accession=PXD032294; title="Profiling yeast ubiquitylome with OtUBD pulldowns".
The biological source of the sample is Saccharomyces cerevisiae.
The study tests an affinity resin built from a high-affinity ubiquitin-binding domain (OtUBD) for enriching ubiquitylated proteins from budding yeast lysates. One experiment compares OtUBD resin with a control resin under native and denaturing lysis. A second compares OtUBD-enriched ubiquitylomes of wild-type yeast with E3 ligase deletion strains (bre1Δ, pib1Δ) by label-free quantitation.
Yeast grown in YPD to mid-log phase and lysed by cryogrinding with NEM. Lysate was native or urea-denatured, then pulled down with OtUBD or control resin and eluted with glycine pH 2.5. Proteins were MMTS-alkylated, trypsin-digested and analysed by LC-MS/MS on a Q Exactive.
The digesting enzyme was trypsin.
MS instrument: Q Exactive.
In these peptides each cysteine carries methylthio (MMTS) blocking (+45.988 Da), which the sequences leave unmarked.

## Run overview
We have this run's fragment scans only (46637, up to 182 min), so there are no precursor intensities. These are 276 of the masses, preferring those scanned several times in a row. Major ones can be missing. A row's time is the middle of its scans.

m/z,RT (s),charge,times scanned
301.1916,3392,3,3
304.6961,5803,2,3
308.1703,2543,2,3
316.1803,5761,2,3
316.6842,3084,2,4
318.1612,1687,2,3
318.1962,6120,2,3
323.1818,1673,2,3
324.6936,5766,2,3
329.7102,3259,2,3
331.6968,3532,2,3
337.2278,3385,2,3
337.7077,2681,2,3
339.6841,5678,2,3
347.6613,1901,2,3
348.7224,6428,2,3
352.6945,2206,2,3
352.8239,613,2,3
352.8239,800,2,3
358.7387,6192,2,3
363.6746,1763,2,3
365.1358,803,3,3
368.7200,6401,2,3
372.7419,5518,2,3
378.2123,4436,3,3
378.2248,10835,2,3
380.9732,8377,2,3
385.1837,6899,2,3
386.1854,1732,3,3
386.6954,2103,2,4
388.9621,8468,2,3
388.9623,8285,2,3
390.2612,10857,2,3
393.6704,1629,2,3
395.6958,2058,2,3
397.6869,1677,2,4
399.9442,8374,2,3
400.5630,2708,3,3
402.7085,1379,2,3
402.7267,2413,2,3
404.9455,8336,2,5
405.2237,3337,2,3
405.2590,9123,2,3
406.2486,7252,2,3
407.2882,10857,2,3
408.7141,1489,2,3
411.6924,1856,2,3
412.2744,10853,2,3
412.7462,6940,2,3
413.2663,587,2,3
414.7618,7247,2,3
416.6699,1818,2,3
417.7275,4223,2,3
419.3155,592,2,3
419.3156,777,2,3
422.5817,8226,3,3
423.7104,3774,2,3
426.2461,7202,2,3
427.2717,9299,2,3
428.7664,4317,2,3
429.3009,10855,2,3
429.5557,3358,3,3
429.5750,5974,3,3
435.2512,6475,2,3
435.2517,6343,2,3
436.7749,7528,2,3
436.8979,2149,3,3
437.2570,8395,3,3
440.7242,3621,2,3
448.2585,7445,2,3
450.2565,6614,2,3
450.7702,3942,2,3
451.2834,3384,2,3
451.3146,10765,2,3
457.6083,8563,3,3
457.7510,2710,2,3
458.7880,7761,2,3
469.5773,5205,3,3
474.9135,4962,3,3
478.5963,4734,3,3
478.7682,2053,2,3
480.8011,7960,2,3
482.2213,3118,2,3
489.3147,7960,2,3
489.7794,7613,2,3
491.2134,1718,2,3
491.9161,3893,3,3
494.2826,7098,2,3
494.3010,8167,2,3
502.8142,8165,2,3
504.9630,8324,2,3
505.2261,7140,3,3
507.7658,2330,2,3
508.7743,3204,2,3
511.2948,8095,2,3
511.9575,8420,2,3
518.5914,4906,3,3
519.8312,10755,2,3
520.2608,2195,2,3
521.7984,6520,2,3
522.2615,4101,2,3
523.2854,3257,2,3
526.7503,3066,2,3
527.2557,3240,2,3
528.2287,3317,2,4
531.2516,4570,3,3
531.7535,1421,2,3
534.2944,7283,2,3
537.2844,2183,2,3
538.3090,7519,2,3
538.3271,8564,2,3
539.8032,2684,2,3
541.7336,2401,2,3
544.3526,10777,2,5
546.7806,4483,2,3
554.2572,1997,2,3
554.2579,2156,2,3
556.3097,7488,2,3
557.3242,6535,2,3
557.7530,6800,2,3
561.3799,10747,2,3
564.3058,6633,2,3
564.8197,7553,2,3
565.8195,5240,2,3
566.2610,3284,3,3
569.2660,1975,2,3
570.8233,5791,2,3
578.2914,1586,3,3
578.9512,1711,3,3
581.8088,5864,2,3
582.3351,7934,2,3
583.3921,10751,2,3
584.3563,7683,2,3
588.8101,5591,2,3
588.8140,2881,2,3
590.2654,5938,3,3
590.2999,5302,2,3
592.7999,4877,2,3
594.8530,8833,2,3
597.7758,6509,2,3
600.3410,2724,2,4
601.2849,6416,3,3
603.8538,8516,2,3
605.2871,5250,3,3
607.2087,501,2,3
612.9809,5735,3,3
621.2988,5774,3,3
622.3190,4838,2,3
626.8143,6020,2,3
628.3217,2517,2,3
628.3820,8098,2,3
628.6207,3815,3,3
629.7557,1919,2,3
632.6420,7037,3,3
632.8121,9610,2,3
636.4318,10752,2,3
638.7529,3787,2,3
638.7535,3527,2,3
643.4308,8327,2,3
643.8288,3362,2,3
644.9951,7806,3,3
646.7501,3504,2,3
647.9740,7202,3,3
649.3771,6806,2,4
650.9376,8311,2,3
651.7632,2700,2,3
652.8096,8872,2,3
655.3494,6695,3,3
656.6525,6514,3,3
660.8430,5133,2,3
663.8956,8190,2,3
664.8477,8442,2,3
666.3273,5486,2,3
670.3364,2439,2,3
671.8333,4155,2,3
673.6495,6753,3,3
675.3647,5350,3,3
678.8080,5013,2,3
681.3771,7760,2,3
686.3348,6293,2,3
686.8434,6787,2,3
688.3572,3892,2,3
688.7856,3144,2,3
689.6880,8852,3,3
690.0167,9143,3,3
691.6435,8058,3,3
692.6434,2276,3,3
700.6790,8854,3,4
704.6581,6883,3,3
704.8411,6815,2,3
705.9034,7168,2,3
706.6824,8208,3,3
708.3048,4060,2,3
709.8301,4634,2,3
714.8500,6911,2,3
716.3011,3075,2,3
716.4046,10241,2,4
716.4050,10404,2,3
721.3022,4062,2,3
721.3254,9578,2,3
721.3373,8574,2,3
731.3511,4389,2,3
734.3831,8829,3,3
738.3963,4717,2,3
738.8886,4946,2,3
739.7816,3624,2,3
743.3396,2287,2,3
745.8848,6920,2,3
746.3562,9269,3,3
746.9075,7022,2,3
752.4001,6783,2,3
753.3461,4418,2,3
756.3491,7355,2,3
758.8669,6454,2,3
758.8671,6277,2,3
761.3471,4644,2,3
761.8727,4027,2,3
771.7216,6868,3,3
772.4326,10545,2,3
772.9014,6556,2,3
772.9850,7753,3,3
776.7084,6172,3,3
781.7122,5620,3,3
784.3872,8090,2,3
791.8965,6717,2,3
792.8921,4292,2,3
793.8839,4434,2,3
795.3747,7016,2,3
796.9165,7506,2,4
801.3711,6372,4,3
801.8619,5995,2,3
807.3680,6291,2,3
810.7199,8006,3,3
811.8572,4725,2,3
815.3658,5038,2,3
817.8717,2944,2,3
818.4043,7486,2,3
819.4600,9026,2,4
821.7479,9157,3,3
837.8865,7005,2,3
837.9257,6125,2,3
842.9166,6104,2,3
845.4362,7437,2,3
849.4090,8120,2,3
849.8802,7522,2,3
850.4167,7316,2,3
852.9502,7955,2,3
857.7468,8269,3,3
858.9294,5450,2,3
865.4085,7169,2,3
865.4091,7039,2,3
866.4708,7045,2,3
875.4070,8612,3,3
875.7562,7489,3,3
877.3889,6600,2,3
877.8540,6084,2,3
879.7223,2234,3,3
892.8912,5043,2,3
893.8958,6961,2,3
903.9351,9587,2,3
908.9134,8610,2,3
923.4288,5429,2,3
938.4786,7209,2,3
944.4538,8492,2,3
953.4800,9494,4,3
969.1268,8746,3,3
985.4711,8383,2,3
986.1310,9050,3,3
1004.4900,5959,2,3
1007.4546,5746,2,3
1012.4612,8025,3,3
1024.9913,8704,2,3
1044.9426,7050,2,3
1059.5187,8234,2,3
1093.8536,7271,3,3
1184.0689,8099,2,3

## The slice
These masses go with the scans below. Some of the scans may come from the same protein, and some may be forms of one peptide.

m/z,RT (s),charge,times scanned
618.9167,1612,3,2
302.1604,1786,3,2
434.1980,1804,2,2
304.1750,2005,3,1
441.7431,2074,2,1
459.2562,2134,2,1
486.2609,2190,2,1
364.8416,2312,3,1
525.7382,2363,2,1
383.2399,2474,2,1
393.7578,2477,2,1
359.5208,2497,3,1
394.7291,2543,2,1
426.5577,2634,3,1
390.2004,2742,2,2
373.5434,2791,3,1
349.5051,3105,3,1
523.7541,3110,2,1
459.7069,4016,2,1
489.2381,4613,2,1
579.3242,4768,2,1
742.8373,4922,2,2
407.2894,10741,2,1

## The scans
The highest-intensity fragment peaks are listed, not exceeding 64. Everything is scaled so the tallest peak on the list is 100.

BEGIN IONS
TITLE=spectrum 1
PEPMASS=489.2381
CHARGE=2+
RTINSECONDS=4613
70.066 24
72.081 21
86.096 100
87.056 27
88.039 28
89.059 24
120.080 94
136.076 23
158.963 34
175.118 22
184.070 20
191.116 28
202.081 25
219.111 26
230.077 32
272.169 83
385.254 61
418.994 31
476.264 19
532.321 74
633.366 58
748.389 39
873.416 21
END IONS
Annotated peaks: P immonium = 70.066, L/I immonium = 86.096, a1 = 87.056, D immonium = 88.039, F immonium = 120.080, y1 = 175.118, a2 = 202.081, b2 = 230.077, y2 = 272.169, y3 = 385.254, y4 = 532.321, y5 = 633.366, y6 = 748.389
Top candidate: NDDTFLPR (high)

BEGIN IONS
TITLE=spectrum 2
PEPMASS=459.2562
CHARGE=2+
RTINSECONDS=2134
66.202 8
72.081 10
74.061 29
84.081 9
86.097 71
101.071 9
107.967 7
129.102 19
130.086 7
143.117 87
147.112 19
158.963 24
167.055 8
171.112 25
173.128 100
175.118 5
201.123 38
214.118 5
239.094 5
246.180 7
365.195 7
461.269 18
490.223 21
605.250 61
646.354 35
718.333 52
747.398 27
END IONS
Annotated peaks: V immonium = 72.081, T immonium = 74.061, K-NH3 immonium = 84.081, L/I immonium = 86.097, Q immonium = 101.071, y1-H2O = 129.102, y1-NH3 = 130.086, a2 = 143.117, y1 = 147.112, b2 = 171.112, int(NV) = 214.118, y2 = 246.180, y7-H2O 2+ = 365.195, y4 = 461.269, y6 = 646.354, y7 = 747.398
Top candidate: GLTGQTNVK (high)

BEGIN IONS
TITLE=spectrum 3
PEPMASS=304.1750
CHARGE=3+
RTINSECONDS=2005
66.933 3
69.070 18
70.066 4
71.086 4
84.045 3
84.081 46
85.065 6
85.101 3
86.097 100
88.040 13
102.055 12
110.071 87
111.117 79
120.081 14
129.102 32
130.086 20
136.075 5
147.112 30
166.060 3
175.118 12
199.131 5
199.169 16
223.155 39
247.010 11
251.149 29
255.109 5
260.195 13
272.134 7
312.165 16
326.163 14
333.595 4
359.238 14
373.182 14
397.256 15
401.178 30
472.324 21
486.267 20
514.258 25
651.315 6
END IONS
Annotated peaks: E-H2O immonium = 84.045, K-NH3 immonium = 84.081, L/I immonium = 86.097, a1 = 88.040, E immonium = 102.055, H immonium = 110.071, y1-H2O = 129.102, y1-NH3 = 130.086, y1 = 147.112, y3 2+ = 199.131, int(IH-CO) = 223.155, int(IH) = 251.149, b2-NH3 = 255.109, y2 = 260.195, b2 = 272.134, b5 2+ = 326.163, a3 = 373.182, y3 = 397.256, b3 = 401.178, a4 = 486.267, b4 = 514.258, b5 = 651.315
Top candidate: DREIHIK (high)

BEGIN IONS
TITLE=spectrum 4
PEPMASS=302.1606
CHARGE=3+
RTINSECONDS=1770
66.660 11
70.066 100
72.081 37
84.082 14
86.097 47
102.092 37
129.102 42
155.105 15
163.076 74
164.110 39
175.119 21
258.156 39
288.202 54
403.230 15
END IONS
Annotated peaks: P immonium = 70.066, L/I immonium = 86.097, y1 = 175.119, b2 = 258.156, y2 = 288.202, y3 = 403.230
Top candidate: RTPM(ox)DLR (high)

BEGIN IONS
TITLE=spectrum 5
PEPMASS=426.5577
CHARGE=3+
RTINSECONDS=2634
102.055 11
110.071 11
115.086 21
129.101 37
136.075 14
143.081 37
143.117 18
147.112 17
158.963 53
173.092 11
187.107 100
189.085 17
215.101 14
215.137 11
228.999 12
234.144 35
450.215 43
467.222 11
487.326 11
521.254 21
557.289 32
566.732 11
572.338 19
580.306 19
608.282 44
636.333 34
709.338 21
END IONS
Annotated peaks: E immonium = 102.055, y1-H2O = 129.101, y1 = 147.112, y3-H2O 2+ = 173.092, y2 = 234.144, y4 = 450.215, y5 = 521.254, b5 = 557.289, y6 = 608.282
Top candidate: AKDIEISASESK (high)

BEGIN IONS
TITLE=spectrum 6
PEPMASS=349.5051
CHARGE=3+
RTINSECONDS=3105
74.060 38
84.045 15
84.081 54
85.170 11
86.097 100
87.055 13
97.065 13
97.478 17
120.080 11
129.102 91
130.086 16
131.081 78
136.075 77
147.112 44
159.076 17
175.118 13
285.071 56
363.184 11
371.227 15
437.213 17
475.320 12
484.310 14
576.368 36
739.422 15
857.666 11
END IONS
Annotated peaks: y1 2+ = 74.060, K-NH3 immonium = 84.081, L/I immonium = 86.097, y1-H2O = 129.102, y1-NH3 = 130.086, a2 = 131.081, Y immonium = 136.075, y1 = 147.112, b2 = 159.076, y4 = 475.320, y5 = 576.368, y6 = 739.422
Top candidate: SACYTSLKK (high)

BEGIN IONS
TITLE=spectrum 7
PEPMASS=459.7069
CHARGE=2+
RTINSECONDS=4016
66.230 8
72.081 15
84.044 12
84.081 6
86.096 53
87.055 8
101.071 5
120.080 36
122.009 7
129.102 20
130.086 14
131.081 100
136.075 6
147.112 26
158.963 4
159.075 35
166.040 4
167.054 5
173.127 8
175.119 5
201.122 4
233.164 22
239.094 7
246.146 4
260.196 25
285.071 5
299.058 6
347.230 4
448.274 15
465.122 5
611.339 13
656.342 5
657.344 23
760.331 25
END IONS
Against scan 6, this peptide measures about 128.09 Da lighter. The peaks in common include that scan's b2 and y1. Shifted by that mass: that scan's y4 to 347.230 (y3 here), y5 to 448.274 (y4 here), y6 to 611.339 (y5 here).
Annotated peaks: K-NH3 immonium = 84.081, L/I immonium = 86.096, y1-H2O = 129.102, y1-NH3 = 130.086, a2 = 131.081, Y immonium = 136.075, y1 = 147.112, b2 = 159.075, int(SL-CO) = 173.127, int(SL) = 201.122, y2 = 260.196, y3 = 347.230, y4 = 448.274, y5 = 611.339, y6 = 760.331
Top candidate: SACYTSLK (high)

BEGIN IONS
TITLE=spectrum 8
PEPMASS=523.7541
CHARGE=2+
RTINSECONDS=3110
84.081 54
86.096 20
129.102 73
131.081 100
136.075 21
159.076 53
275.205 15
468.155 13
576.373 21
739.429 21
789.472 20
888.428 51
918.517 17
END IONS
Same neutral mass as scan 6, in a different charge state and at about the same time. The peaks in common include that scan's b2, y5 and y6.
Annotated peaks: K-NH3 immonium = 84.081, L/I immonium = 86.096, y1-H2O = 129.102, a2 = 131.081, Y immonium = 136.075, b2 = 159.076, y2 = 275.205, y5 = 576.373, y6 = 739.429, y7 = 888.428
Top candidate: SACYTSLKK (high)

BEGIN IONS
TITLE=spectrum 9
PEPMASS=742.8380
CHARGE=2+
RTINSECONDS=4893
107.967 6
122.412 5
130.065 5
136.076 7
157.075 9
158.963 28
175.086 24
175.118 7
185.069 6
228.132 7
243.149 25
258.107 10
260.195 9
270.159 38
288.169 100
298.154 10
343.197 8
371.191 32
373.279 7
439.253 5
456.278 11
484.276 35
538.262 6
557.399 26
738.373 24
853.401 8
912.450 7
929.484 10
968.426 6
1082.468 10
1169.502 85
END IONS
Annotated peaks: none made
Top candidate: no reliable match

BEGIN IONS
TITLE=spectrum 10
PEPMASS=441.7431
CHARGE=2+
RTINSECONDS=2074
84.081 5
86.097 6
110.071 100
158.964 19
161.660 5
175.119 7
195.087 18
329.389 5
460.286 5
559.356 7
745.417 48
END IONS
Annotated peaks: H immonium = 110.071, y1 = 175.119, b2 = 195.087, y4 = 460.286, y5 = 559.356, y7 = 745.417
Top candidate: HGEVVSVR (high)

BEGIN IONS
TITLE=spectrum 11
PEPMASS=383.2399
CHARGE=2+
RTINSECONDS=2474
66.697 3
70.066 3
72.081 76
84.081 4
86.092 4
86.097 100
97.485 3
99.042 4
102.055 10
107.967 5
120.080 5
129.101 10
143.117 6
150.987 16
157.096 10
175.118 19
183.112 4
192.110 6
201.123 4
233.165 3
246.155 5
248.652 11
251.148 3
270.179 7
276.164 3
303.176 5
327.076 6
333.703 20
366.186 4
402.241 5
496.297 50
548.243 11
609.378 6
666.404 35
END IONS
Annotated peaks: V immonium = 72.081, L/I immonium = 86.097, a2 = 129.101, b2 = 157.096, y1 = 175.118, y2 = 246.155, y4 2+ = 248.652, int(IH) = 251.148, b3 = 270.179, y6 2+ = 333.703, y3-NH3 = 366.186, y4 = 496.297, y5 = 609.378, y6 = 666.404
Top candidate: VGIIHAR (high)

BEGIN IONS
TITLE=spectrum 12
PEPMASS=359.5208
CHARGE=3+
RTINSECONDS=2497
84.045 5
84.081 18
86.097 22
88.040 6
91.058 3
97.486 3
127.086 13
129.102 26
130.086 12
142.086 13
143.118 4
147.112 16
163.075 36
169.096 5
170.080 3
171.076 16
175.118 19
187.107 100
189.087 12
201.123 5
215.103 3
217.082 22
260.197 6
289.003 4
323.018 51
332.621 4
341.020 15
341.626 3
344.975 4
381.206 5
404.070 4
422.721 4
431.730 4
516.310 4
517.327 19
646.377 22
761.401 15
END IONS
Annotated peaks: E-H2O immonium = 84.045, K-NH3 immonium = 84.081, L/I immonium = 86.097, a1 = 88.040, y1-H2O = 129.102, y1-NH3 = 130.086, y1 = 147.112, a2 = 187.107, int(TD-CO) = 189.087, int(VT) = 201.123, b2 = 215.103, int(TD) = 217.082, y2 = 260.197, y6 2+ = 381.206, y7-H2O 2+ = 422.721, y7 2+ = 431.730, y4 = 517.327, y5 = 646.377, y6 = 761.401
Top candidate: DVTDEEKLK (high)

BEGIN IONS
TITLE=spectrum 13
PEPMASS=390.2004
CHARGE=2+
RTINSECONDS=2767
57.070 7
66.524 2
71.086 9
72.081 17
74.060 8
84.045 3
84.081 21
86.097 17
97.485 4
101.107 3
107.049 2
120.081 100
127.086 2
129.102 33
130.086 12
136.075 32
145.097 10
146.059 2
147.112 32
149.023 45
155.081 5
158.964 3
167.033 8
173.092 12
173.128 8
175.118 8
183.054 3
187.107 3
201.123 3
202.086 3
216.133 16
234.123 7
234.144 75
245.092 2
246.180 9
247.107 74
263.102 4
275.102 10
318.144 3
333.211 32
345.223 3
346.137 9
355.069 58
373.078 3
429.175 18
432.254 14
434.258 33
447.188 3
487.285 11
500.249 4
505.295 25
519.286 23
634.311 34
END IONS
Annotated peaks: V immonium = 72.081, T immonium = 74.060, a1 = 84.045, K-NH3 immonium = 84.081, K immonium = 101.107, y1-H2O = 129.102, y1-NH3 = 130.086, Y immonium = 136.075, int(AT-CO) = 145.097, y1 = 147.112, int(AT-H2O) = 155.081, int(AT) = 173.092, int(TV-CO) = 173.128, int(VS) = 187.107, int(TV) = 201.123, y2-H2O = 216.133, y2 = 234.144, a2 = 247.107, b2 = 275.102, a3 = 318.144, y3 = 333.211, b3 = 346.137, b4-H2O = 429.175, y4 = 434.258, b4 = 447.188, y5-H2O = 487.285, y5 = 505.295
Top candidate: (pyro)-QYATVSK (high)

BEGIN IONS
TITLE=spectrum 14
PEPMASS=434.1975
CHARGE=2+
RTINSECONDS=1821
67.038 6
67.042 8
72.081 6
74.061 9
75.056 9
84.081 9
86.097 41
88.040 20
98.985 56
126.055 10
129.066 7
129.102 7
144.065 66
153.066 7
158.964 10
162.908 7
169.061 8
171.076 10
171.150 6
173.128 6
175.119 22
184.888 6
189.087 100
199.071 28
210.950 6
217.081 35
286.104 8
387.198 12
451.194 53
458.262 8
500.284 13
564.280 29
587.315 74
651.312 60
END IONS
Annotated peaks: T immonium = 74.061, L/I immonium = 86.097, a1 = 88.040, y1 = 175.119, a2 = 189.087, b2-H2O = 199.071, b2 = 217.081, b3-H2O = 286.104, y3-CH4SO = 387.198, y3 = 451.194, y4-CH4SO = 500.284, y4 = 564.280, y5-CH4SO = 587.315, y5 = 651.312
Top candidate: DTSLM(ox)ER (high)

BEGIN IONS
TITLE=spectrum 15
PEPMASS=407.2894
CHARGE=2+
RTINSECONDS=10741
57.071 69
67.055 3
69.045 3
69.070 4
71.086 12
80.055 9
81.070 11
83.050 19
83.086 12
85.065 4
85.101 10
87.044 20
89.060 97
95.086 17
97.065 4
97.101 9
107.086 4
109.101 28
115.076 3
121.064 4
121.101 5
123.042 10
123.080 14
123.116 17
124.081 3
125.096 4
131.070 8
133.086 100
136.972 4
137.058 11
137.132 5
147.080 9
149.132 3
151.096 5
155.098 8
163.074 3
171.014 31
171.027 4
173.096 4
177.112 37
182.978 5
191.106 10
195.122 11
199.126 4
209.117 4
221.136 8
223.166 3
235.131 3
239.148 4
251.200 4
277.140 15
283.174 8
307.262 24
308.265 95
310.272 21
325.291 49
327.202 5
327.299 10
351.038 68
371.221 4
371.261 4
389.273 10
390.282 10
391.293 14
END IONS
Annotated peaks: none made
Top candidate: unknown

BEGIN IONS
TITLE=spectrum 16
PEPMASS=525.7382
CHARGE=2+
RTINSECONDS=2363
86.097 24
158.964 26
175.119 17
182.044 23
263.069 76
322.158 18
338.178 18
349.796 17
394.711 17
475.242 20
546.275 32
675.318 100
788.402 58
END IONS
Annotated peaks: L/I immonium = 86.097, y1 = 175.119, b2 = 263.069, y2 = 338.178, y6 2+ = 394.711, y3 = 475.242, y4 = 546.275, y5 = 675.318, y6 = 788.402
Top candidate: DM(ox)IEAHYR (high)

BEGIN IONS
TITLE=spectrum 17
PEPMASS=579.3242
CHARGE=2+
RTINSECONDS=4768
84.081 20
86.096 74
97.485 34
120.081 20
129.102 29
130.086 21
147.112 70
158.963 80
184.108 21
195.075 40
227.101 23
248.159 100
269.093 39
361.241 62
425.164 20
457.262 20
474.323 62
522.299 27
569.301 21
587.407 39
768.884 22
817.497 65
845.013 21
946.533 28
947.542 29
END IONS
Annotated peaks: K-NH3 immonium = 84.081, L/I immonium = 86.096, y1-H2O = 129.102, y1-NH3 = 130.086, y1 = 147.112, a2 = 184.108, b2-NH3 = 195.075, int(PE) = 227.101, y2 = 248.159, y3 = 361.241, b4-NH3 = 425.164, int(TEII) = 457.262, y4 = 474.323, y9 2+ = 522.299, y5 = 587.407, y7 = 817.497, y8 = 946.533, y8 13C = 947.542
Top candidate: NPETEIIITK (high)

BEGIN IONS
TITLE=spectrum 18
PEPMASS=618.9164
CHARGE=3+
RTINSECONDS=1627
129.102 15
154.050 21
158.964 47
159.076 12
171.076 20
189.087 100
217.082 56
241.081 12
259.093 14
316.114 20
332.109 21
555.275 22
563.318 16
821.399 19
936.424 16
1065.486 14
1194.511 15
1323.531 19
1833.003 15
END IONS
Annotated peaks: y1-H2O = 129.102, a2 = 189.087, b2 = 217.082, int(EE-H2O) = 241.081, int(EE) = 259.093, int(EDA) = 316.114, b3 = 332.109, y5 = 563.318, y7 = 821.399, y8 = 936.424, y10 = 1194.511
Top candidate: SEDAEEEEDEESSNKK (high)

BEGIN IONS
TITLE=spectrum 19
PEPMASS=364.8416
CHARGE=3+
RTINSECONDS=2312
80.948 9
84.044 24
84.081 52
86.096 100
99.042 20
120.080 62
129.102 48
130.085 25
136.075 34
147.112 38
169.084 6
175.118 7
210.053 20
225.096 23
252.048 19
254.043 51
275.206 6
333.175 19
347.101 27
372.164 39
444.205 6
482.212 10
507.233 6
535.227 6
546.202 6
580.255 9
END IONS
Annotated peaks: E-H2O immonium = 84.044, K-NH3 immonium = 84.081, F immonium = 120.080, y1-H2O = 129.102, y1-NH3 = 130.085, Y immonium = 136.075, y1 = 147.112, b2 = 225.096, y3 = 333.175, b3 = 372.164, y4-NH3 = 444.205, a4 = 507.233, b4 = 535.227
Top candidate: SHFYPQGEK (high)

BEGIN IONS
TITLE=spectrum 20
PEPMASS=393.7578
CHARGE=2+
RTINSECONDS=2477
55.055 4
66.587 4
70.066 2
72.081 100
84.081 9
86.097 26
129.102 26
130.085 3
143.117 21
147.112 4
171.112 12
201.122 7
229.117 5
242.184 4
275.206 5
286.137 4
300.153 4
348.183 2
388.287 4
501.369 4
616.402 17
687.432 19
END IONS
Annotated peaks: V immonium = 72.081, K-NH3 immonium = 84.081, L/I immonium = 86.097, y1-H2O = 129.102, y1-NH3 = 130.085, a2 = 143.117, y1 = 147.112, b2 = 171.112, int(DL-CO) = 201.122, int(DL) = 229.117, int(IK) = 242.184, y2 = 275.206, b3 = 286.137, int(ADL) = 300.153, y3 = 388.287, y4 = 501.369, y5 = 616.402, y6 = 687.432
Top candidate: VADLIKK (high)

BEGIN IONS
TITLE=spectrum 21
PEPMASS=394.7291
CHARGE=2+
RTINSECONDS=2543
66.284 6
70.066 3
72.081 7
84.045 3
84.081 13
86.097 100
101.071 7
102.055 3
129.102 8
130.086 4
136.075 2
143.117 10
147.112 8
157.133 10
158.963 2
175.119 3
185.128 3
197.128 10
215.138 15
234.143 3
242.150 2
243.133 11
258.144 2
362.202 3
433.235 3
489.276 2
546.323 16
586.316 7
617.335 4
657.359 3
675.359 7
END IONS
Annotated peaks: E-H2O immonium = 84.045, K-NH3 immonium = 84.081, L/I immonium = 86.097, Q immonium = 101.071, E immonium = 102.055, y1-H2O = 129.102, y1-NH3 = 130.086, y1 = 147.112, int(LA-CO) = 157.133, int(LA) = 185.128, a2 = 215.138, y2 = 234.143, b2 = 243.133, y3 = 362.202, y4 = 433.235, y5 = 546.323, y6-H2O = 657.359, y6 = 675.359
Top candidate: LELAQSK (high)

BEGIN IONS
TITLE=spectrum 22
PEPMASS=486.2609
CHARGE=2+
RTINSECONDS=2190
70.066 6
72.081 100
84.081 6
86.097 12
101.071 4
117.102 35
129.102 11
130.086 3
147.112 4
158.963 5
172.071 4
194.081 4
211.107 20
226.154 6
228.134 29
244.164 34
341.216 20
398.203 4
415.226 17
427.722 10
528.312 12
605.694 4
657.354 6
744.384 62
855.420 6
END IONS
Annotated peaks: P immonium = 70.066, V immonium = 72.081, K-NH3 immonium = 84.081, L/I immonium = 86.097, Q immonium = 101.071, y1-H2O = 129.102, y1-NH3 = 130.086, y1 = 147.112, int(GN) = 172.071, b2-NH3 = 211.107, y2-H2O = 226.154, b2 = 228.134, y2 = 244.164, y4-NH3 = 398.203, y4 = 415.226, y8-H2O 2+ = 427.722, y5 = 528.312, y6 = 657.354, y7 = 744.384, y8-NH3 = 855.420
Top candidate: VQSELGNPK (high)

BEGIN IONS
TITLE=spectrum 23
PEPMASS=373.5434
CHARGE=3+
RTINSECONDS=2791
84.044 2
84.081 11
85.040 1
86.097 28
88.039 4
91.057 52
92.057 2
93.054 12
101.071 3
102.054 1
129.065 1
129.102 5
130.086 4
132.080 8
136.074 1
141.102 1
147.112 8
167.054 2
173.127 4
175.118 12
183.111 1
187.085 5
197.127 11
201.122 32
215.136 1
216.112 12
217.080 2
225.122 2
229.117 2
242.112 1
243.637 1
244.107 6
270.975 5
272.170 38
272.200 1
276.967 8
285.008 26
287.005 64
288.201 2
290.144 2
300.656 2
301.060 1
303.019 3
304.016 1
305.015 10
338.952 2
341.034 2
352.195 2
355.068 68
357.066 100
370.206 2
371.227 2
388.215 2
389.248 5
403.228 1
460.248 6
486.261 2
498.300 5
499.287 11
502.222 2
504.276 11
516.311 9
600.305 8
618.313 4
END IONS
Annotated peaks: K-NH3 immonium = 84.081, L/I immonium = 86.097, D immonium = 88.039, y1 = 175.118, y2 = 290.144, y6-H2O 2+ = 300.656, b4-H2O = 370.206, b4 = 388.215, y3 = 403.228, y4 = 460.248, y6-H2O = 600.305, y6 = 618.313
Top candidate: KGTTIGTGLDR (fairly high)

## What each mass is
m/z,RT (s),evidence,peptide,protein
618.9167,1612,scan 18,SEDAEEEEDEESSNKK,NSR1
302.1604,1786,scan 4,RTPM(ox)DLR,TIF5
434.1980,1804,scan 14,DTSLM(ox)ER,VMA1
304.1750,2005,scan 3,DREIHIK,SBP1
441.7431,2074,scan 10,HGEVVSVR,NSR1
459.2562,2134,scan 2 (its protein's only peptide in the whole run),GLTGQTNVK,NOP14 (rests on one peptide)
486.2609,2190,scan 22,VQSELGNPK,ATP4
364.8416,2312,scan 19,SHFYPQGEK,PHO8
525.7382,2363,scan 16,DM(ox)IEAHYR,GLN1
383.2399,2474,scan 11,VGIIHAR,RIB4
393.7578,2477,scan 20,VADLIKK,ABP140 (or a close relative)
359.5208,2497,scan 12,DVTDEEKLK,CLU1
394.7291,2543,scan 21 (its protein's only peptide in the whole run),LELAQSK,SHE3 (rests on one peptide)
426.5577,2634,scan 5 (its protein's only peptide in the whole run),AKDIEISASESK,RRP45 (rests on one peptide)
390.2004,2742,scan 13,(pyro)-QYATVSK,RPL34A (or a close relative)
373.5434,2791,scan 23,KGTTIGTGLDR,NOP12
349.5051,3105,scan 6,SACYTSLKK,STI1
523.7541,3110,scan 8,SACYTSLKK,STI1
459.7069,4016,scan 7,SACYTSLK,STI1
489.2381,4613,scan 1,NDDTFLPR,MCK1
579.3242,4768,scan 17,NPETEIIITK,TIF5
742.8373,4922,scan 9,unassigned,-
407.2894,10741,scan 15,unassigned,-

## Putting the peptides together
- Scans 4 and 17: 2 peptides of Eukaryotic translation initiation factor 5 (TIF5, P38431). These scans cover residues 104-113 and 127-133 of its 405 residues.
- Scans 6, 7 and 8: 2 peptides of Heat shock protein STI1 (STI1, P15705). These scans cover residues 47-55 of its 589 residues.
- Scans 10 and 18: 2 peptides of Nuclear localization sequence-binding protein (NSR1, P27476). These scans cover residues 143-158 and 290-297 of its 414 residues.